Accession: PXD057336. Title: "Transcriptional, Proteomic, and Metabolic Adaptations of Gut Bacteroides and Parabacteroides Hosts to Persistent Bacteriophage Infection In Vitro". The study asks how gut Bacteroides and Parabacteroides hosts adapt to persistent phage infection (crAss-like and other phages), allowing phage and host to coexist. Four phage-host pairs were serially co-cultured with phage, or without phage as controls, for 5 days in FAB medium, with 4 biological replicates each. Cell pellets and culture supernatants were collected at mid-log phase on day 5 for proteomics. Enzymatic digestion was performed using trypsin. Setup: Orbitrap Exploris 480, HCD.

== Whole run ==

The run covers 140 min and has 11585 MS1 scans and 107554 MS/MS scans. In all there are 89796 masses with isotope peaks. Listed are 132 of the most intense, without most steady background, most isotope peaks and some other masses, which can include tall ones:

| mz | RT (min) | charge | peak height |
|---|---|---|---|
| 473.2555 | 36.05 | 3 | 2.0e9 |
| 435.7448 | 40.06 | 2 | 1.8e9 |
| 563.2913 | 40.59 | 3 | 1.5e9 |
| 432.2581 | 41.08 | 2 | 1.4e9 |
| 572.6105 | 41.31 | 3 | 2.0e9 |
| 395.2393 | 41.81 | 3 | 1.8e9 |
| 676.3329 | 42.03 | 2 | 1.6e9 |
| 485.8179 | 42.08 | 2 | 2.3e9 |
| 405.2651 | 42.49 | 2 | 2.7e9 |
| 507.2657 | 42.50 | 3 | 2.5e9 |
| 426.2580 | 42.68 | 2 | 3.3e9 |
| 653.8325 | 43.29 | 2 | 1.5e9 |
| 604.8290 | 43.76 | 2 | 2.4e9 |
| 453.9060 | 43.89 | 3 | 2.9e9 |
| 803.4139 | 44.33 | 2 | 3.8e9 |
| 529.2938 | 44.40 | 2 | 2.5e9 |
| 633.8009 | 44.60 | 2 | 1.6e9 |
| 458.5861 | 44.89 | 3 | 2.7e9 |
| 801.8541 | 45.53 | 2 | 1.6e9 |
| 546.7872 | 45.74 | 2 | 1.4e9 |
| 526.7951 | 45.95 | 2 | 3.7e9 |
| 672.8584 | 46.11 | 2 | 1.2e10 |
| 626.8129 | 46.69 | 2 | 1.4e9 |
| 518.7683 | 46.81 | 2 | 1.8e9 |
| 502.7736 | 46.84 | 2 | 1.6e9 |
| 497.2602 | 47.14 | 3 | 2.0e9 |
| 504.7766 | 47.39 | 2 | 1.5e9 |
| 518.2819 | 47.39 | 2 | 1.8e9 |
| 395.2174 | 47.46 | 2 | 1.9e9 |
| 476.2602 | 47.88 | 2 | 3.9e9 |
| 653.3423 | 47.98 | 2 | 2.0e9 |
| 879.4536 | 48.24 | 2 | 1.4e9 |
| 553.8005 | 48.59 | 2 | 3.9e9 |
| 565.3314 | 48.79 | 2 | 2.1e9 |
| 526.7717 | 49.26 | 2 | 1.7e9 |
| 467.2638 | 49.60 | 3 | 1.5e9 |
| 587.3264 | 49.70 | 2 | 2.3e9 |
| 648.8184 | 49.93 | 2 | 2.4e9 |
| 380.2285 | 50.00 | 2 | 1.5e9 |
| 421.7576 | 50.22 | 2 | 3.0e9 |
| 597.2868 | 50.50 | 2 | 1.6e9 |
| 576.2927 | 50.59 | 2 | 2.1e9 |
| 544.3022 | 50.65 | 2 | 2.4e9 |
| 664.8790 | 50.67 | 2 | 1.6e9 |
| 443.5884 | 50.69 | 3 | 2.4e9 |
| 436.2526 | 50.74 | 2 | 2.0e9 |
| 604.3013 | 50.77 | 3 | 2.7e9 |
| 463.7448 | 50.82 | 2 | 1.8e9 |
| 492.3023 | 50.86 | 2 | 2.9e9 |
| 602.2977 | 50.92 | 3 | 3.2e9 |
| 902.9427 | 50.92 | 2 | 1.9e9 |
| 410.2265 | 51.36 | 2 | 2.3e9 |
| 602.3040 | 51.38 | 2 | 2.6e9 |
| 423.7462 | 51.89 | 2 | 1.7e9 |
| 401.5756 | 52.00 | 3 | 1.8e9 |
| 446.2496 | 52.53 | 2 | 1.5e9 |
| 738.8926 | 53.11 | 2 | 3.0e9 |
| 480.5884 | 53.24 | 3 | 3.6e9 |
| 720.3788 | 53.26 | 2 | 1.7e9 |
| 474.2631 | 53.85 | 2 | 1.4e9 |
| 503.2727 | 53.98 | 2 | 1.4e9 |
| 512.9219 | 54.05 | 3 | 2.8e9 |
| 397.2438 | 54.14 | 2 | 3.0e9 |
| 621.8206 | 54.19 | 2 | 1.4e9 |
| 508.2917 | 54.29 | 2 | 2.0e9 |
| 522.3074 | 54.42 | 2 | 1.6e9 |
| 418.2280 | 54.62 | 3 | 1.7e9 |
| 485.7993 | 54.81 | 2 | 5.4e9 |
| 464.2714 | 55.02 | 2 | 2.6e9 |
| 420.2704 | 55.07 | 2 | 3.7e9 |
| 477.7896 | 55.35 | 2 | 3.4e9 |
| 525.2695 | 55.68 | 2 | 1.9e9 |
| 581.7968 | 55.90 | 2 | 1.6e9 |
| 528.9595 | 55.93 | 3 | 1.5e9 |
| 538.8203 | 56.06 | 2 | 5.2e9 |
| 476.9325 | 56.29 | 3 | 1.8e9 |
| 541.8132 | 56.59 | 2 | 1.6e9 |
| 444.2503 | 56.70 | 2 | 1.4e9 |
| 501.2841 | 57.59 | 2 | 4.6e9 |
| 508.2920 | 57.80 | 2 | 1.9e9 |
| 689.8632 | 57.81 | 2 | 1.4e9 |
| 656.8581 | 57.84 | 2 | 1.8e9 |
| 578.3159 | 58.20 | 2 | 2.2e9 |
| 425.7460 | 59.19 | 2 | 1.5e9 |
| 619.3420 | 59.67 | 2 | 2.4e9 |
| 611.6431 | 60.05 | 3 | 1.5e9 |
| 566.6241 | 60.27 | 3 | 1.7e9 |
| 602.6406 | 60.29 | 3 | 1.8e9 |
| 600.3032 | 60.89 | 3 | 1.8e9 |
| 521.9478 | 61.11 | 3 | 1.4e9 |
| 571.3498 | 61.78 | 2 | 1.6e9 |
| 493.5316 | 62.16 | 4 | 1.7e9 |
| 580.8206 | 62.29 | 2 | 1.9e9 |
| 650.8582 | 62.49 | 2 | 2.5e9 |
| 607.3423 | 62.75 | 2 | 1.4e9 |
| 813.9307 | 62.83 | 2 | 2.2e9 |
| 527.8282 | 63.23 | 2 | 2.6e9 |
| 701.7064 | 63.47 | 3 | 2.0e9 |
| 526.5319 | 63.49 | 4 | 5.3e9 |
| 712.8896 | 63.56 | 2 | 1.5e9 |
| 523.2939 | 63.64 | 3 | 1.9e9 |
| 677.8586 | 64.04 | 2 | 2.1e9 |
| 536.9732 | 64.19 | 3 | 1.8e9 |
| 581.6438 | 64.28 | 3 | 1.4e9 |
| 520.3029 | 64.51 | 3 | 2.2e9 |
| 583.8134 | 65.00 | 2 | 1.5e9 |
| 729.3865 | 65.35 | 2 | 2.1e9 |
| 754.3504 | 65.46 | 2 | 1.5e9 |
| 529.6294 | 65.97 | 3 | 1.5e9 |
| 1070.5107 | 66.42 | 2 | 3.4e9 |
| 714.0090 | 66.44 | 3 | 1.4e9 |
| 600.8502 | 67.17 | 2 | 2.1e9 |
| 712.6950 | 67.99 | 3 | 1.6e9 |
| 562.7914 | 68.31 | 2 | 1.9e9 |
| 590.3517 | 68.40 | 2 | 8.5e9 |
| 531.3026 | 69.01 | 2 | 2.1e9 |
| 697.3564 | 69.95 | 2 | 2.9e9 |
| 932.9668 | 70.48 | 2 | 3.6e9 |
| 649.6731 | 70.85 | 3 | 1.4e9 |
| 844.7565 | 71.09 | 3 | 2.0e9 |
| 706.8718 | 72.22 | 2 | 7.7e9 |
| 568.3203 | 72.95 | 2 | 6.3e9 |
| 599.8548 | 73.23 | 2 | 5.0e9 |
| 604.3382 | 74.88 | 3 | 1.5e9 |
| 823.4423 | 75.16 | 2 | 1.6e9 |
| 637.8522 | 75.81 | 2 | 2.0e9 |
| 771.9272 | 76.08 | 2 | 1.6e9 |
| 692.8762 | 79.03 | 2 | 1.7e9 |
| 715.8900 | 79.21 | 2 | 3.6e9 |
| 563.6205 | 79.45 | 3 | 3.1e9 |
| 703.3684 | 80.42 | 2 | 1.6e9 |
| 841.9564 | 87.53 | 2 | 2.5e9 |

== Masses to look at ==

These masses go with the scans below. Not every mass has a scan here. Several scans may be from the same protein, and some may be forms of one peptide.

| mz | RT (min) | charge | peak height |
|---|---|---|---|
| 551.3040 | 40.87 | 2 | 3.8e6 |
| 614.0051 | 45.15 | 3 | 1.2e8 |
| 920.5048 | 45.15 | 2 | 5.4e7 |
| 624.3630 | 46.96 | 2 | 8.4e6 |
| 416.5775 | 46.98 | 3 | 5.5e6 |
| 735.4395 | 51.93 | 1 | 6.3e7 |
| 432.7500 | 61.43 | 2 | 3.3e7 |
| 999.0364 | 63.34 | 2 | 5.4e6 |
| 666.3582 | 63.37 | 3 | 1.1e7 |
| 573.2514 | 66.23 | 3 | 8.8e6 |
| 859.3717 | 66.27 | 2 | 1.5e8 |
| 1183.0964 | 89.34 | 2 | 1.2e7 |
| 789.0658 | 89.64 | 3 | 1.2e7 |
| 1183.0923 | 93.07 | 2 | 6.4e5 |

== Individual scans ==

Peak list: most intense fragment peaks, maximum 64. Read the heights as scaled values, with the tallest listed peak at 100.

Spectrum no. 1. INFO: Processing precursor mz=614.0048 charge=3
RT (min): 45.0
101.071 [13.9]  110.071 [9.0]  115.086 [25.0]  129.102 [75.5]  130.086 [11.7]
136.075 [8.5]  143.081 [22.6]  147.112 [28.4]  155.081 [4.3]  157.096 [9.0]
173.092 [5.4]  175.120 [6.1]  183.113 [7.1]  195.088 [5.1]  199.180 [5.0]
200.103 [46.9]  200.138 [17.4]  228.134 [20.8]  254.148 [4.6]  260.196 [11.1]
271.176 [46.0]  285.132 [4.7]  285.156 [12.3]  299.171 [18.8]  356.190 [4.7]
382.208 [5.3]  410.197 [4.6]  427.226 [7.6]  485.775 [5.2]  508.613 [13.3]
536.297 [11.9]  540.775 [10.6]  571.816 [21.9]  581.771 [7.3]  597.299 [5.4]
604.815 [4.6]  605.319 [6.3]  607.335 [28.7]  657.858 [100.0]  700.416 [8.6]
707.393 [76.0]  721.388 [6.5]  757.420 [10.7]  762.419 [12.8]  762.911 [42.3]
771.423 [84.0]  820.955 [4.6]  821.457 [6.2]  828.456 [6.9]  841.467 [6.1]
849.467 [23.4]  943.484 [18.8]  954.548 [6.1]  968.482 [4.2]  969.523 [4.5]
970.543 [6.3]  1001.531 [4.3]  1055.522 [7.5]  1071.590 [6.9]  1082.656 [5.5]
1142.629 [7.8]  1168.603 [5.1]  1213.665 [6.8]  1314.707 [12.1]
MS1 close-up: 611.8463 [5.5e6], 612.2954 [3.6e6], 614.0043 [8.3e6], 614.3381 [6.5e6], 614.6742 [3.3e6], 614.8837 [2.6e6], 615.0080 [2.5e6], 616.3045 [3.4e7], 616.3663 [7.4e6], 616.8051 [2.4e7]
Peak identities: y14²⁺ at 657.858; y16²⁺ at 771.423; y15²⁺ at 707.393; y1-H2O at 129.102; b3 at 200.103; a4 at 271.176; y16-NH3²⁺ at 762.911; y13²⁺ at 607.335; y1 at 147.112; a2 at 115.086; y18²⁺ at 849.467; b2 at 143.081; y12²⁺ at 571.816; VQ internal at 228.134; b4 at 299.171; VQ-CO internal at 200.138; imm Q at 101.071; y16-H2O²⁺ at 762.419; GVQ internal at 285.156; y14 at 1314.707; y11²⁺ at 536.297; y1-NH3 at 130.086; y2 at 260.196; y8 at 757.420; GV internal at 157.096; y12 at 1142.629; b5 at 427.226; y11 at 1071.590; y13 at 1213.665; y10 at 970.543; y17²⁺+i at 821.457; TA internal at 173.092; y10²⁺ at 485.775; AGVQ internal at 356.190; y17²⁺ at 820.955; PG internal at 155.081
What it could be:
#1 AAGVQVTAATGRPGASANIK, probability 99%
Source protein: TonB-dependent receptor (DWX27_11340, A0AAQ0LMB8, Bacteroides intestinalis)

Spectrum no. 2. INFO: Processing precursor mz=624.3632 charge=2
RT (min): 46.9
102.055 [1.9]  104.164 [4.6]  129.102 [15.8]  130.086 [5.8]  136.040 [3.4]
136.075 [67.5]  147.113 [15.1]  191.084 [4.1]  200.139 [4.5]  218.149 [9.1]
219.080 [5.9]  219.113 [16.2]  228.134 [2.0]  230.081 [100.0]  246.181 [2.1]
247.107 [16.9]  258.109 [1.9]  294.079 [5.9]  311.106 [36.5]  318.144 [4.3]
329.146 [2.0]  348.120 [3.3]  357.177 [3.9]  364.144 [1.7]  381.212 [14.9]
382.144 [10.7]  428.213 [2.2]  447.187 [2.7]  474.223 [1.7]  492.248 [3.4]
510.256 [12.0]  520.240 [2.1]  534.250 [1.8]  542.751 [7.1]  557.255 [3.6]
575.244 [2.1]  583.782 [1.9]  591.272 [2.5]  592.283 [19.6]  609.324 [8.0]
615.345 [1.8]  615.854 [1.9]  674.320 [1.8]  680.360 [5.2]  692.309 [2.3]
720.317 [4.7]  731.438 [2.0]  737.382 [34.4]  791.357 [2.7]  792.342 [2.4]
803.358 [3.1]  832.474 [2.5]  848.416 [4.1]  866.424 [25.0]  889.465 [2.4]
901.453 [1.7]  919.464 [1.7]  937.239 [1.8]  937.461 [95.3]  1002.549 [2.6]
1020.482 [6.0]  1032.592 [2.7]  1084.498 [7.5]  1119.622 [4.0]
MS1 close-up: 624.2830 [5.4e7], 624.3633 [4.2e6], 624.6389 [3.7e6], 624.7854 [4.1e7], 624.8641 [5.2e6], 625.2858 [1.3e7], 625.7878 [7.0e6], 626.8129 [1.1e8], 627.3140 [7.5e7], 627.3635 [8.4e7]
Peak identities: y1-H2O at 129.102; y1 at 147.113; y1-NH3 at 130.086; y11 at 1119.622; y10 at 1032.592; b10 at 1002.549; y8 at 832.474; b9 at 889.465; y2 at 246.181; y7 at 731.438; imm E at 102.055; parent-NH3²⁺ at 615.854
What it could be:
#1 KSSLTGSVEIVK, probability 90%
Source protein: TonB-dependent receptor (DWX27_11340, A0AAQ0LMB8, Bacteroides intestinalis)
Likely co-fragmented peptide: YM[+15.9949]AEGAVEYAK, 2+, precursor 624.28. Ions: y2 at 218.149; b2 at 311.106; y3 at 381.212; b3 at 382.144; y4 at 510.256; y5 at 609.324; y6 at 680.360; y7 at 737.382; y8 at 866.424; y9 at 937.461; y10 at 1084.498

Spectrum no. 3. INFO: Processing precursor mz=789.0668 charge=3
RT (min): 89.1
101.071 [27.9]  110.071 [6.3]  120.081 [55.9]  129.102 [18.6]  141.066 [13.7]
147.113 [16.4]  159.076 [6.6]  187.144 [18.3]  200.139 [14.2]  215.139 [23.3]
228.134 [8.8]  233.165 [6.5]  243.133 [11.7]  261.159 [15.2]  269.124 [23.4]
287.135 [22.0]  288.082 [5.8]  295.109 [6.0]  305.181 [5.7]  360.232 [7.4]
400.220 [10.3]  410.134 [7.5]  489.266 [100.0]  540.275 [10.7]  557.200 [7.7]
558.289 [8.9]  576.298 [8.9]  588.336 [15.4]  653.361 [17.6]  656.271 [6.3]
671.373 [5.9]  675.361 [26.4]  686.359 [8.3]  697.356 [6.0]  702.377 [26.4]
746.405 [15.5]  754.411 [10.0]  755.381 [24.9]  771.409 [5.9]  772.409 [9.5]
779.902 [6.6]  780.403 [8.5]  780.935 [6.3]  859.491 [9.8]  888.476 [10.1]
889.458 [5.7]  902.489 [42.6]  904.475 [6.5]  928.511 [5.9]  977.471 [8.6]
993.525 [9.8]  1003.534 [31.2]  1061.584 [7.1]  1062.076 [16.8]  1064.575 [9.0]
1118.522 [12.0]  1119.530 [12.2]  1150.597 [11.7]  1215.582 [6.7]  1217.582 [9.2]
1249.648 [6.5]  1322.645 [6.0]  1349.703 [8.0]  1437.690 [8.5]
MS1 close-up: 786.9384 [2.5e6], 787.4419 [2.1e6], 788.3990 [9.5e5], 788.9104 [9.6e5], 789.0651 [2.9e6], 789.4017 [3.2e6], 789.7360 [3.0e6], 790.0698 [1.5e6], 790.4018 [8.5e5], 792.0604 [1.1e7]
Peak identities: y5 at 489.266; imm F at 120.081; y9 at 902.489; y10 at 1003.534; imm Q at 101.071; y7 at 702.377; b8-NH3 at 755.381; b3-H2O at 269.124; TI internal at 215.139; b3 at 287.135; y1-H2O at 129.102; TI-CO internal at 187.144; b7-H2O at 653.361; y1 at 147.113; y6 at 588.336; y2-H2O at 200.139; b2-H2O at 141.066; y11 at 1150.597; b6-H2O at 540.275; b4 at 400.220; b8-H2O at 754.411; b8 at 772.409; b6 at 558.289; y14 at 1437.690; b13 at 1215.582; b2 at 159.076; y13 at 1322.645; b10 at 928.511; b7 at 671.373; y8-H2O at 771.409; DGD internal at 288.082; y3 at 305.181
What it could be:
#1 GTQLGTITGVDGDFTLSNVPSSAK, probability 99%
Source protein: TonB-dependent receptor (DWX27_11340, A0AAQ0LMB8, Bacteroides intestinalis)

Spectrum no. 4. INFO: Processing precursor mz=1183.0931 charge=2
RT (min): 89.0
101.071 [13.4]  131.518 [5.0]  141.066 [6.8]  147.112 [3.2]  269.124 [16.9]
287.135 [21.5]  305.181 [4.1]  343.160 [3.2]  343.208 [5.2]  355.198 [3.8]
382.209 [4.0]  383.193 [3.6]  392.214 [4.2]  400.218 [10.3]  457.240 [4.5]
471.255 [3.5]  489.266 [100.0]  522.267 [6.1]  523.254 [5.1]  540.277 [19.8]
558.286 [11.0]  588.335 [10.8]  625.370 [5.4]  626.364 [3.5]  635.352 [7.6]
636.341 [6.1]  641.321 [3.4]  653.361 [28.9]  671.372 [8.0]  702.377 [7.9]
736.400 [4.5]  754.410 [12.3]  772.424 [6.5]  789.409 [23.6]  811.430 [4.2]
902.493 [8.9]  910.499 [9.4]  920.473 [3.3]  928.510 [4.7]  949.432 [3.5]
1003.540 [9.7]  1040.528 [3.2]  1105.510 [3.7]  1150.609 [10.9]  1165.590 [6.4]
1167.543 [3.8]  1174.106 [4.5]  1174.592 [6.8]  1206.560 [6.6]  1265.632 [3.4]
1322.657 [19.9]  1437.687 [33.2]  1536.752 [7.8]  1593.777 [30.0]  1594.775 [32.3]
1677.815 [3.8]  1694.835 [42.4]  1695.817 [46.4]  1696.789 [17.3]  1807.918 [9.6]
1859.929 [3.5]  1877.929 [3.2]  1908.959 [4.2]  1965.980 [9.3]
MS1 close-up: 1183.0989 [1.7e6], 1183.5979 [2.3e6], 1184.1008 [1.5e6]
Same neutral mass as scan 3, at another charge and at about the same time. The peaks in common include that scan's y5, y6, y7, y9, y10, y11, y13 and y14.
Peak identities: y5 at 489.266; y17 at 1694.835; y14 at 1437.687; y16+i at 1594.775; y16 at 1593.777; b7-H2O at 653.361; y8 at 789.409; b3 at 287.135; y13 at 1322.657; b6-H2O at 540.277; b3-H2O at 269.124; imm Q at 101.071; b8-H2O at 754.410; b6 at 558.286; y11 at 1150.609; y6 at 588.335; b4 at 400.218; y10 at 1003.540; y18 at 1807.918; b10-H2O at 910.499; y20 at 1965.980; y9 at 902.493; b7 at 671.372; y7 at 702.377; y15 at 1536.752; parent-NH3²⁺ at 1174.592; b2-H2O at 141.066; b8 at 772.424; b10 at 928.510; b5 at 457.240; y4 at 392.214; b9-H2O at 811.430; y19 at 1908.959; y3 at 305.181; b4-H2O at 382.209; b4-NH3 at 383.193; y5-H2O at 471.255; y12 at 1265.632; y1 at 147.112; PSSA internal at 343.160
What it could be:
#1 GTQLGTITGVDGDFTLSNVPSSAK, probability 99%
Source protein: TonB-dependent receptor (DWX27_11340, A0AAQ0LMB8, Bacteroides intestinalis)

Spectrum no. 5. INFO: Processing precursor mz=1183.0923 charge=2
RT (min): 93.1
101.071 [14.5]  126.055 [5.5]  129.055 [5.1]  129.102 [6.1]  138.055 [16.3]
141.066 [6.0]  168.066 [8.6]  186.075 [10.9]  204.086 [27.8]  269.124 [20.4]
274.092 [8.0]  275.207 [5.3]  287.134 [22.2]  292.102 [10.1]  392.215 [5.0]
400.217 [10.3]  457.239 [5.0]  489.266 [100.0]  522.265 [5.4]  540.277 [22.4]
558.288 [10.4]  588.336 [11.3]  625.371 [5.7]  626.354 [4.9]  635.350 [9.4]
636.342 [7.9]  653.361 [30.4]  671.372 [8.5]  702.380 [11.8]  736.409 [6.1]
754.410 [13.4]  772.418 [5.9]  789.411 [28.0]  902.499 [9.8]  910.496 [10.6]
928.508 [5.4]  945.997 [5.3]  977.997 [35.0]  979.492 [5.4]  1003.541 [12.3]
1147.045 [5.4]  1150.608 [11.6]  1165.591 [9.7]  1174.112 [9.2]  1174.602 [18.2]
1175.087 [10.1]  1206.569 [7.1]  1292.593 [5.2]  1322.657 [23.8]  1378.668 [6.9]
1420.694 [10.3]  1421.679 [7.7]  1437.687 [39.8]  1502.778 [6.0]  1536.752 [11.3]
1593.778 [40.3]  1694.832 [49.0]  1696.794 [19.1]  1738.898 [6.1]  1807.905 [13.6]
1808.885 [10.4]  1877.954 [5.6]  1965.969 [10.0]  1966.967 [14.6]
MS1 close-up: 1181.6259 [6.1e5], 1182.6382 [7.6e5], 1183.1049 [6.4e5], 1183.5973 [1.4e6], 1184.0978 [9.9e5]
Same precursor as scan 4, but 4 min later. Shared peaks include scan 4's y11, y13, y14, y15, y16, y17, y18 and y20.
Peak identities: y5 at 489.266; y17 at 1694.832; y16 at 1593.778; y14 at 1437.687; b7-H2O at 653.361; y8 at 789.411; y13 at 1322.657; b6-H2O at 540.277; b3 at 287.134; b3-H2O at 269.124; y20+i at 1966.967; imm Q at 101.071; y18 at 1807.905; b8-H2O at 754.410; y10 at 1003.541; y7 at 702.380; y11 at 1150.608; y6 at 588.336; y15 at 1536.752; b10-H2O at 910.496; b6 at 558.288; b4 at 400.217; y20 at 1965.969; y9 at 902.499; b7 at 671.372; y1-H2O at 129.102; b2-H2O at 141.066; b8 at 772.418; b10 at 928.508; b5 at 457.239; y4 at 392.215
What it could be:
#1 GTQLGTITGVDGDFTLSNVPSSAK, probability 99%
Source protein: TonB-dependent receptor (DWX27_11340, A0AAQ0LMB8, Bacteroides intestinalis)

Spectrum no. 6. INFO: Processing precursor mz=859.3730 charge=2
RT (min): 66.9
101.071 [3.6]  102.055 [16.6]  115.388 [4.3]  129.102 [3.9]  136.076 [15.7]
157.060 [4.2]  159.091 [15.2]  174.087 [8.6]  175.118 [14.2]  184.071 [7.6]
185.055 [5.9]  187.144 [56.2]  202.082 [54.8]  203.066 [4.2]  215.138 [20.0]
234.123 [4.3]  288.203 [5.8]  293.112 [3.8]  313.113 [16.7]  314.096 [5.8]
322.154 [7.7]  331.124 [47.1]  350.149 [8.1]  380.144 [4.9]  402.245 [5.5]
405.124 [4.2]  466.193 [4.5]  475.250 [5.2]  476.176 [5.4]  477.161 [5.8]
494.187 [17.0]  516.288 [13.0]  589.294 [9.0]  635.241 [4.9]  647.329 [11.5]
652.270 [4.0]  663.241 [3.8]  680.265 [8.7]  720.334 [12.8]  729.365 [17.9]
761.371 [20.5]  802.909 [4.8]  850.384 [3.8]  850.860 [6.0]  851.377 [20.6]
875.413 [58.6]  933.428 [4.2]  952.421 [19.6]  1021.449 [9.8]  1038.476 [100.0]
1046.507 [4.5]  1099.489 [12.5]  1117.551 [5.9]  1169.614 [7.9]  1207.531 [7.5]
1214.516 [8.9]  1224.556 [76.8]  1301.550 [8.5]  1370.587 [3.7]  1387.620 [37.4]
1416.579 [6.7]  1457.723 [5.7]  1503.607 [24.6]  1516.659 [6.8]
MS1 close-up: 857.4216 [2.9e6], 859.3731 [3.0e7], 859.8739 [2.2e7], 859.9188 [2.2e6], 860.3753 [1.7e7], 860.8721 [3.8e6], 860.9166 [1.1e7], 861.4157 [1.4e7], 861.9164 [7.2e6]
Peak identities: a2 at 187.144; y13 at 1503.607; y7 at 851.377; b2 at 215.138; y8 at 952.421; imm E at 102.055; y6 at 720.334; y9 at 1099.489; y5 at 589.294; y10 at 1214.516; y11 at 1301.550; y12 at 1416.579; parent-NH3²⁺ at 850.860; y4 at 475.250; SDSD internal at 405.124; y1-H2O at 129.102; imm Q at 101.071
What it could be:
#1 TLSDSDFTMMNAQEK, probability 99%
Source protein: TonB-dependent receptor (DWX27_11340, A0AAQ0LMB8, Bacteroides intestinalis)
Likely co-fragmented peptide: NSEYWYNNMNNIR, 2+, precursor 859.37. Ions: y1 at 175.118; b2 at 202.082; y2 at 288.203; b3 at 331.124; y3 at 402.245; b4 at 494.187; y4 at 516.288; y5 at 647.329; b5 at 680.265; y6 at 761.371; y7 at 875.413; y8 at 1038.476; y9 at 1224.556; y10 at 1387.620; y11 at 1516.659

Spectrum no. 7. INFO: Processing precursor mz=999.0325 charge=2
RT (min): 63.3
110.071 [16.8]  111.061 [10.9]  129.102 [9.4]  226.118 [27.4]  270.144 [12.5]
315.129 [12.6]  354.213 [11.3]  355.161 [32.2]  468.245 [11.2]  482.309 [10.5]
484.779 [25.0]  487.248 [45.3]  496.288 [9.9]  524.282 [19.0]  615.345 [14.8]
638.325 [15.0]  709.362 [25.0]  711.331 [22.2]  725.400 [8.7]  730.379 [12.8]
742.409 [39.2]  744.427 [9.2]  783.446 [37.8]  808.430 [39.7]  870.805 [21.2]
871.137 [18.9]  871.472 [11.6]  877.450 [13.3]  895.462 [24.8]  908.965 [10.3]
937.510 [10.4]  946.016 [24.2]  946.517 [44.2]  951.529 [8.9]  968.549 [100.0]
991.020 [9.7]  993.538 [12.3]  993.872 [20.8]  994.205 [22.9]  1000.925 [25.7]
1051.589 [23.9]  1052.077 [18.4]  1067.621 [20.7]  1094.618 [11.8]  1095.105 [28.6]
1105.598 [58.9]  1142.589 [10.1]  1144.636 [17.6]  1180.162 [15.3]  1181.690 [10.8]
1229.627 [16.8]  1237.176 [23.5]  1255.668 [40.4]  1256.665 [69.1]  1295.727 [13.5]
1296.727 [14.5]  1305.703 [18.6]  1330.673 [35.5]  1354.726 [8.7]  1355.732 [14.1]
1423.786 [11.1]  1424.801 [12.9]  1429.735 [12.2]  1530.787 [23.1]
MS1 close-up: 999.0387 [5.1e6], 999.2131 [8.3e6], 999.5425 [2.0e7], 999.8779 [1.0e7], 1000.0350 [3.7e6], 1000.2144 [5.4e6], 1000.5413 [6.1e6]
Peak identities: y12 at 1255.668; b7 at 742.409; y13+i at 1355.732; b3 at 315.129; y1-H2O at 129.102; y13 at 1354.726
What it could be:
#1 ADQLSKVPVNSVDQALQGK, probability 60%
#2 something unlisted, probability 40%
Source protein: TonB-dependent receptor (DWX27_11340, A0AAQ0LMB8, Bacteroides intestinalis), if the peptide is right
Likely co-fragmented peptide: VSTVHNAVSPLPQEIQDIVPQKKPNEK, 3+, precursor 999.21. Ions: y4 at 487.248; b5 at 524.282; y5 at 615.345; b6 at 638.325; b7 at 709.362; b8 at 808.430; b9 at 895.462; y8 at 968.549; y9 at 1067.621; b11 at 1105.598; y11 at 1295.727; y12 at 1423.786

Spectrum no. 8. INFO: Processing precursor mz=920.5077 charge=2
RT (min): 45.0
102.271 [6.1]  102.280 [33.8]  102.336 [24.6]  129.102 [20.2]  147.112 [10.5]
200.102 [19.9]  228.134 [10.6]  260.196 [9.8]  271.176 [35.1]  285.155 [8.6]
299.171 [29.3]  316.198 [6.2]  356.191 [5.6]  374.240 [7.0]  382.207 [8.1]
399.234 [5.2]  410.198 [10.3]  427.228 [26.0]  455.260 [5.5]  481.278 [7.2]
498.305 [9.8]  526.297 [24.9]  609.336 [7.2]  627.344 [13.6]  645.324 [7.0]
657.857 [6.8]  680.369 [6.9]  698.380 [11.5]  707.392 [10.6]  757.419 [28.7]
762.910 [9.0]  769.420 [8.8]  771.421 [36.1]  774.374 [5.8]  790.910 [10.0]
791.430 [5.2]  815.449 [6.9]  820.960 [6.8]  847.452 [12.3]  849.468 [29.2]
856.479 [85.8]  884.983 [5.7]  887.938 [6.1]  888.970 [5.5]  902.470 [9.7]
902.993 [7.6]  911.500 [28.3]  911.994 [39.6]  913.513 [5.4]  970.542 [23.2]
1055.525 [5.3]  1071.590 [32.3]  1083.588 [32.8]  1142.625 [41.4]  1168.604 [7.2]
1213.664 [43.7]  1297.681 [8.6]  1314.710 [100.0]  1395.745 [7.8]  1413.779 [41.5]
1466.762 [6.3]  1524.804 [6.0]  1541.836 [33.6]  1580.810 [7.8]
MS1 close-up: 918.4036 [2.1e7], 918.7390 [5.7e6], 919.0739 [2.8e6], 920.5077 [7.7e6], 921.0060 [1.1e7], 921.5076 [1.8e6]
The same neutral mass as scan 1, in a different charge state and at about the same time. Recurring here: that scan's y12, y13, y14, y14²⁺, y15²⁺, y16²⁺, y17²⁺ and y18²⁺.
Peak identities: y14 at 1314.710; y13 at 1213.664; y15 at 1413.779; y12 at 1142.625; parent-NH3²⁺ at 911.994; y16²⁺ at 771.421; a4 at 271.176; y16 at 1541.836; b12 at 1083.588; y11 at 1071.590; b4 at 299.171; y18²⁺ at 849.468; y8 at 757.419; parent-H2O²⁺ at 911.500; b5 at 427.228; b6 at 526.297; y10 at 970.542; y1-H2O at 129.102; b3 at 200.102; b7 at 627.344; b19²⁺ at 847.452; b8 at 698.380; VQ internal at 228.134; y15²⁺ at 707.392; y1 at 147.112; b5-NH3 at 410.198; b18²⁺ at 790.910; a6 at 498.305; y2 at 260.196; y16-NH3²⁺ at 762.910; b9 at 769.420; GVQ internal at 285.155; y14-NH3 at 1297.681; b18 at 1580.810; b7-H2O at 609.336; y3 at 374.240; b8-H2O at 680.369; y17²⁺ at 820.960; y14²⁺ at 657.857; b17 at 1466.762; y16-NH3 at 1524.804; y19²⁺ at 884.983; AGVQ internal at 356.191; y9 at 913.513; a5 at 399.234
What it could be:
#1 AAGVQVTAATGRPGASANIK, probability 99%
Source protein: TonB-dependent receptor (DWX27_11340, A0AAQ0LMB8, Bacteroides intestinalis)

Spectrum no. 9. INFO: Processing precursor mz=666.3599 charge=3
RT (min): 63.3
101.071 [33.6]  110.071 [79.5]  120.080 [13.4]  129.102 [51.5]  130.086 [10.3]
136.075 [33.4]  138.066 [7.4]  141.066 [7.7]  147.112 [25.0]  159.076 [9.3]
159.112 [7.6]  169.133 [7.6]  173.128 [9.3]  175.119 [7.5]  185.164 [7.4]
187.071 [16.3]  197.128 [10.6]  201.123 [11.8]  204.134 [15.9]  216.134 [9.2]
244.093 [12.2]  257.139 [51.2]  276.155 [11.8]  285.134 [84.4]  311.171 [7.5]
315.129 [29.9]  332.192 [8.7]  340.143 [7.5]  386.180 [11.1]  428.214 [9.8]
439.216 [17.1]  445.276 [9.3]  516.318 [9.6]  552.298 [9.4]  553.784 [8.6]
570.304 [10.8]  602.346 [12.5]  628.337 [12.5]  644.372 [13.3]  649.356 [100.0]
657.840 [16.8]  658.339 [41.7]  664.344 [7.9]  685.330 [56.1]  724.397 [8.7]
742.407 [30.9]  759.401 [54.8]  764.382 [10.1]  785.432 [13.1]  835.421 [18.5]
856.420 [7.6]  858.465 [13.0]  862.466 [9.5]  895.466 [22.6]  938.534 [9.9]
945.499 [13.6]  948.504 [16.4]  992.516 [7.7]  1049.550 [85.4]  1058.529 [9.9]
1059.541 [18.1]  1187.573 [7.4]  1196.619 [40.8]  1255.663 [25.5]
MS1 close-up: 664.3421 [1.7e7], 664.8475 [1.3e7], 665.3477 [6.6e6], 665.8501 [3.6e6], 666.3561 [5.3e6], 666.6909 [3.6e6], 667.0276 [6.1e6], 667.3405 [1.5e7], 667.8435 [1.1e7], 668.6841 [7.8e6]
Peak identities: y7 at 759.401; y1-H2O at 129.102; imm Q at 101.071; b7 at 742.407; b3 at 315.129; y12 at 1255.663; y1 at 147.112; y10 at 1059.541; b2 at 187.071; y2 at 204.134; y9 at 945.499; y6 at 644.372; y15²⁺ at 785.432; y8 at 858.465; y12²⁺ at 628.337; b11²⁺ at 570.304; y1-NH3 at 130.086; b9 at 938.534; b4 at 428.214; y5 at 516.318; y4 at 445.276; a2 at 159.076; y3 at 332.192; b7-H2O at 724.397; PVN internal at 311.171
What it could be:
#1 ADQLSKVPVNSVDQALQGK, probability 99%
Source protein: TonB-dependent receptor (DWX27_11340, A0AAQ0LMB8, Bacteroides intestinalis)
Likely co-fragmented peptide: HFTIADPLYEK, 2+, precursor 667.34. Ions: y2 at 276.155; b2 at 285.134; b3 at 386.180; y3 at 439.216; y4 at 552.298; y5 at 649.356; b6 at 685.330; y6 at 764.382; y7 at 835.421; b8 at 895.466; y8 at 948.504; y9 at 1049.550; b9 at 1058.529; b10 at 1187.573; y10 at 1196.619

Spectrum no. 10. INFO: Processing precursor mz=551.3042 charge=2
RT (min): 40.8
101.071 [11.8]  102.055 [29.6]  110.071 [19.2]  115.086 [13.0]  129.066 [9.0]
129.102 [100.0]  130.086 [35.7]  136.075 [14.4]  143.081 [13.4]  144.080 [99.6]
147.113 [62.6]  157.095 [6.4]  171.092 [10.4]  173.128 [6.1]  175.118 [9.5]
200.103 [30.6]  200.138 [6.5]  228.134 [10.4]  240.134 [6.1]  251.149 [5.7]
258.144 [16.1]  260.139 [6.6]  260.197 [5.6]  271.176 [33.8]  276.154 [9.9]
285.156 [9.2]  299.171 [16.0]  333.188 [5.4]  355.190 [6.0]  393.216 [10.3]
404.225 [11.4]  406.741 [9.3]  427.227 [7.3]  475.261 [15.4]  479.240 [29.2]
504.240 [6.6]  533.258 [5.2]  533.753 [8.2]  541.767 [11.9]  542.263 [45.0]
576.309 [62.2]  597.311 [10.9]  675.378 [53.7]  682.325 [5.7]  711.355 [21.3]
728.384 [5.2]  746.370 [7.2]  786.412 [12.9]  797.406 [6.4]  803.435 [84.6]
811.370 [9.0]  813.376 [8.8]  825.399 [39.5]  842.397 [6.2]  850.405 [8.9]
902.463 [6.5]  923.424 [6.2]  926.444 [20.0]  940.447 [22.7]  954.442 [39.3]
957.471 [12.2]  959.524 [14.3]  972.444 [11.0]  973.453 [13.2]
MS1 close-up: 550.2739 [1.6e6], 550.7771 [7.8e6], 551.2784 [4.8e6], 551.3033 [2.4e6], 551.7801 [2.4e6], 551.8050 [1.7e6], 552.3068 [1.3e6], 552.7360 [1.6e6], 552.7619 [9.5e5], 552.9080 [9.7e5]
Compared with scan 1, this peptide measures about 738.40 Da lighter. The peaks in common include scan 1's b2, b3, b4 and b5. Shifted by that mass: scan 1's y11 to 333.188 (y3 here), y12 to 404.225 (y4 here), y13 to 475.261 (y5 here), y14 to 576.309 (y6 here).
Peak identities: y8 at 803.435; y6 at 576.309; y7 at 675.378; a4 at 271.176; b3 at 200.103; b4 at 299.171; y5 at 475.261; y10 at 959.524; b2 at 143.081; a2 at 115.086; y8-NH3 at 786.412; imm Q at 101.071; y4 at 404.225; AGV internal at 228.134; y8-H2O²⁺ at 393.216; y1 at 175.118; GVQ internal at 285.156; b5 at 427.227; y3 at 333.188
What it could be:
#1 AAGVQVTAATGR, probability 99%
Source protein: TonB-dependent receptor (DWX27_11340, A0AAQ0LMB8, Bacteroides intestinalis)

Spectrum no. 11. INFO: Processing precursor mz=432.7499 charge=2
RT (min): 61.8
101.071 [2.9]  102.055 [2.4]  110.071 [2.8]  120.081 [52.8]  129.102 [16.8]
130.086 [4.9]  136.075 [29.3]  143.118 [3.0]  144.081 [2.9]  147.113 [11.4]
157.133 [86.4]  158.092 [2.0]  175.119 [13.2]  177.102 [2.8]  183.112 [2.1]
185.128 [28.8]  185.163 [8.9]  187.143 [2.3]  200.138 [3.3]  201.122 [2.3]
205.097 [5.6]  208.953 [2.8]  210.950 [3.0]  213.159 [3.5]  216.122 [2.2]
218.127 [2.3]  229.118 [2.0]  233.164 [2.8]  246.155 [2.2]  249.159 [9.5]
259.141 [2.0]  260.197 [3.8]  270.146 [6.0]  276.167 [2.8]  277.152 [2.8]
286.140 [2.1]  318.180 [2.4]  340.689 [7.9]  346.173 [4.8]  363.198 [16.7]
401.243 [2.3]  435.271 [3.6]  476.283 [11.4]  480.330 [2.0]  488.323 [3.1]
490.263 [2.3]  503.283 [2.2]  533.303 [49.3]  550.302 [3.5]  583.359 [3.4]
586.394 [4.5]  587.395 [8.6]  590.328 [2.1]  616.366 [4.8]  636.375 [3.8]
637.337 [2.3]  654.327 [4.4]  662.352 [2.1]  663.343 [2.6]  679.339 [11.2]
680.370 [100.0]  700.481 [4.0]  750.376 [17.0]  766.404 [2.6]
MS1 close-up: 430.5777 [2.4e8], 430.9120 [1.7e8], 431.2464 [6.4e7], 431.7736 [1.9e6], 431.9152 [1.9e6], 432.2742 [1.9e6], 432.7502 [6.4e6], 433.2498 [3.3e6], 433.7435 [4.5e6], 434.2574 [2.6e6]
Peak identities: y6 at 680.370; a2 at 157.133; imm F at 120.081; y5 at 533.303; b2 at 185.128; y3 at 363.198; y1 at 175.119; y4 at 476.283; y6²⁺ at 340.689; FG internal at 205.097; y3-NH3 at 346.173; FG-CO internal at 177.102; y2 at 276.167; y6-NH3 at 663.343; IFG internal at 318.180; IS internal at 201.122; IS-H2O internal at 183.112; y1-NH3 at 158.092; y2-NH3 at 259.141
What it could be:
#1 AIFGISTR, probability 99%
Source protein: TonB-dependent receptor (DWX27_11340, A0AAQ0LMB8, Bacteroides intestinalis)

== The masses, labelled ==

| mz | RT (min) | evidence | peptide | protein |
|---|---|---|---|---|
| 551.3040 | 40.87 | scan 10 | AAGVQVTAATGR | TonB-dependent receptor (A0AAQ0LMB8) |
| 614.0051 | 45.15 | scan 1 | AAGVQVTAATGRPGASANIK | TonB-dependent receptor (A0AAQ0LMB8) |
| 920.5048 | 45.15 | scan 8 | AAGVQVTAATGRPGASANIK | TonB-dependent receptor (A0AAQ0LMB8) |
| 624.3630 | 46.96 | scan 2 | KSSLTGSVEIVK | TonB-dependent receptor (A0AAQ0LMB8) |
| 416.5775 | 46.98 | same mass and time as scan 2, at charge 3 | KSSLTGSVEIVK | TonB-dependent receptor (A0AAQ0LMB8) |
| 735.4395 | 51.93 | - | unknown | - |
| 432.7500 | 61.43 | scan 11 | AIFGISTR | TonB-dependent receptor (A0AAQ0LMB8) |
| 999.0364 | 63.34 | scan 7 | ADQLSKVPVNSVDQALQGK (uncertain) | TonB-dependent receptor (A0AAQ0LMB8), if the peptide is right |
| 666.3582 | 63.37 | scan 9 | ADQLSKVPVNSVDQALQGK | TonB-dependent receptor (A0AAQ0LMB8) |
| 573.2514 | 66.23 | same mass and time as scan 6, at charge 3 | TLSDSDFTMMNAQEK | TonB-dependent receptor (A0AAQ0LMB8) |
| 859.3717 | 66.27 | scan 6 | TLSDSDFTMMNAQEK | TonB-dependent receptor (A0AAQ0LMB8) |
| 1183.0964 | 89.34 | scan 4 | GTQLGTITGVDGDFTLSNVPSSAK | TonB-dependent receptor (A0AAQ0LMB8) |
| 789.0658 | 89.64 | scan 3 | GTQLGTITGVDGDFTLSNVPSSAK | TonB-dependent receptor (A0AAQ0LMB8) |
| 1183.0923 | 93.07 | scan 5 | GTQLGTITGVDGDFTLSNVPSSAK | TonB-dependent receptor (A0AAQ0LMB8) |

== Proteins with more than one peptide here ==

- Scans 1, 2, 3, 4, 5, 6, 8, 9, 10 and 11: 7 peptides of TonB-dependent receptor (DWX27_11340, A0AAQ0LMB8, Bacteroides intestinalis). These scans cover residues 48-71, 115-165 and 242-264 of its 995 residues. Scan 7 may belong here too.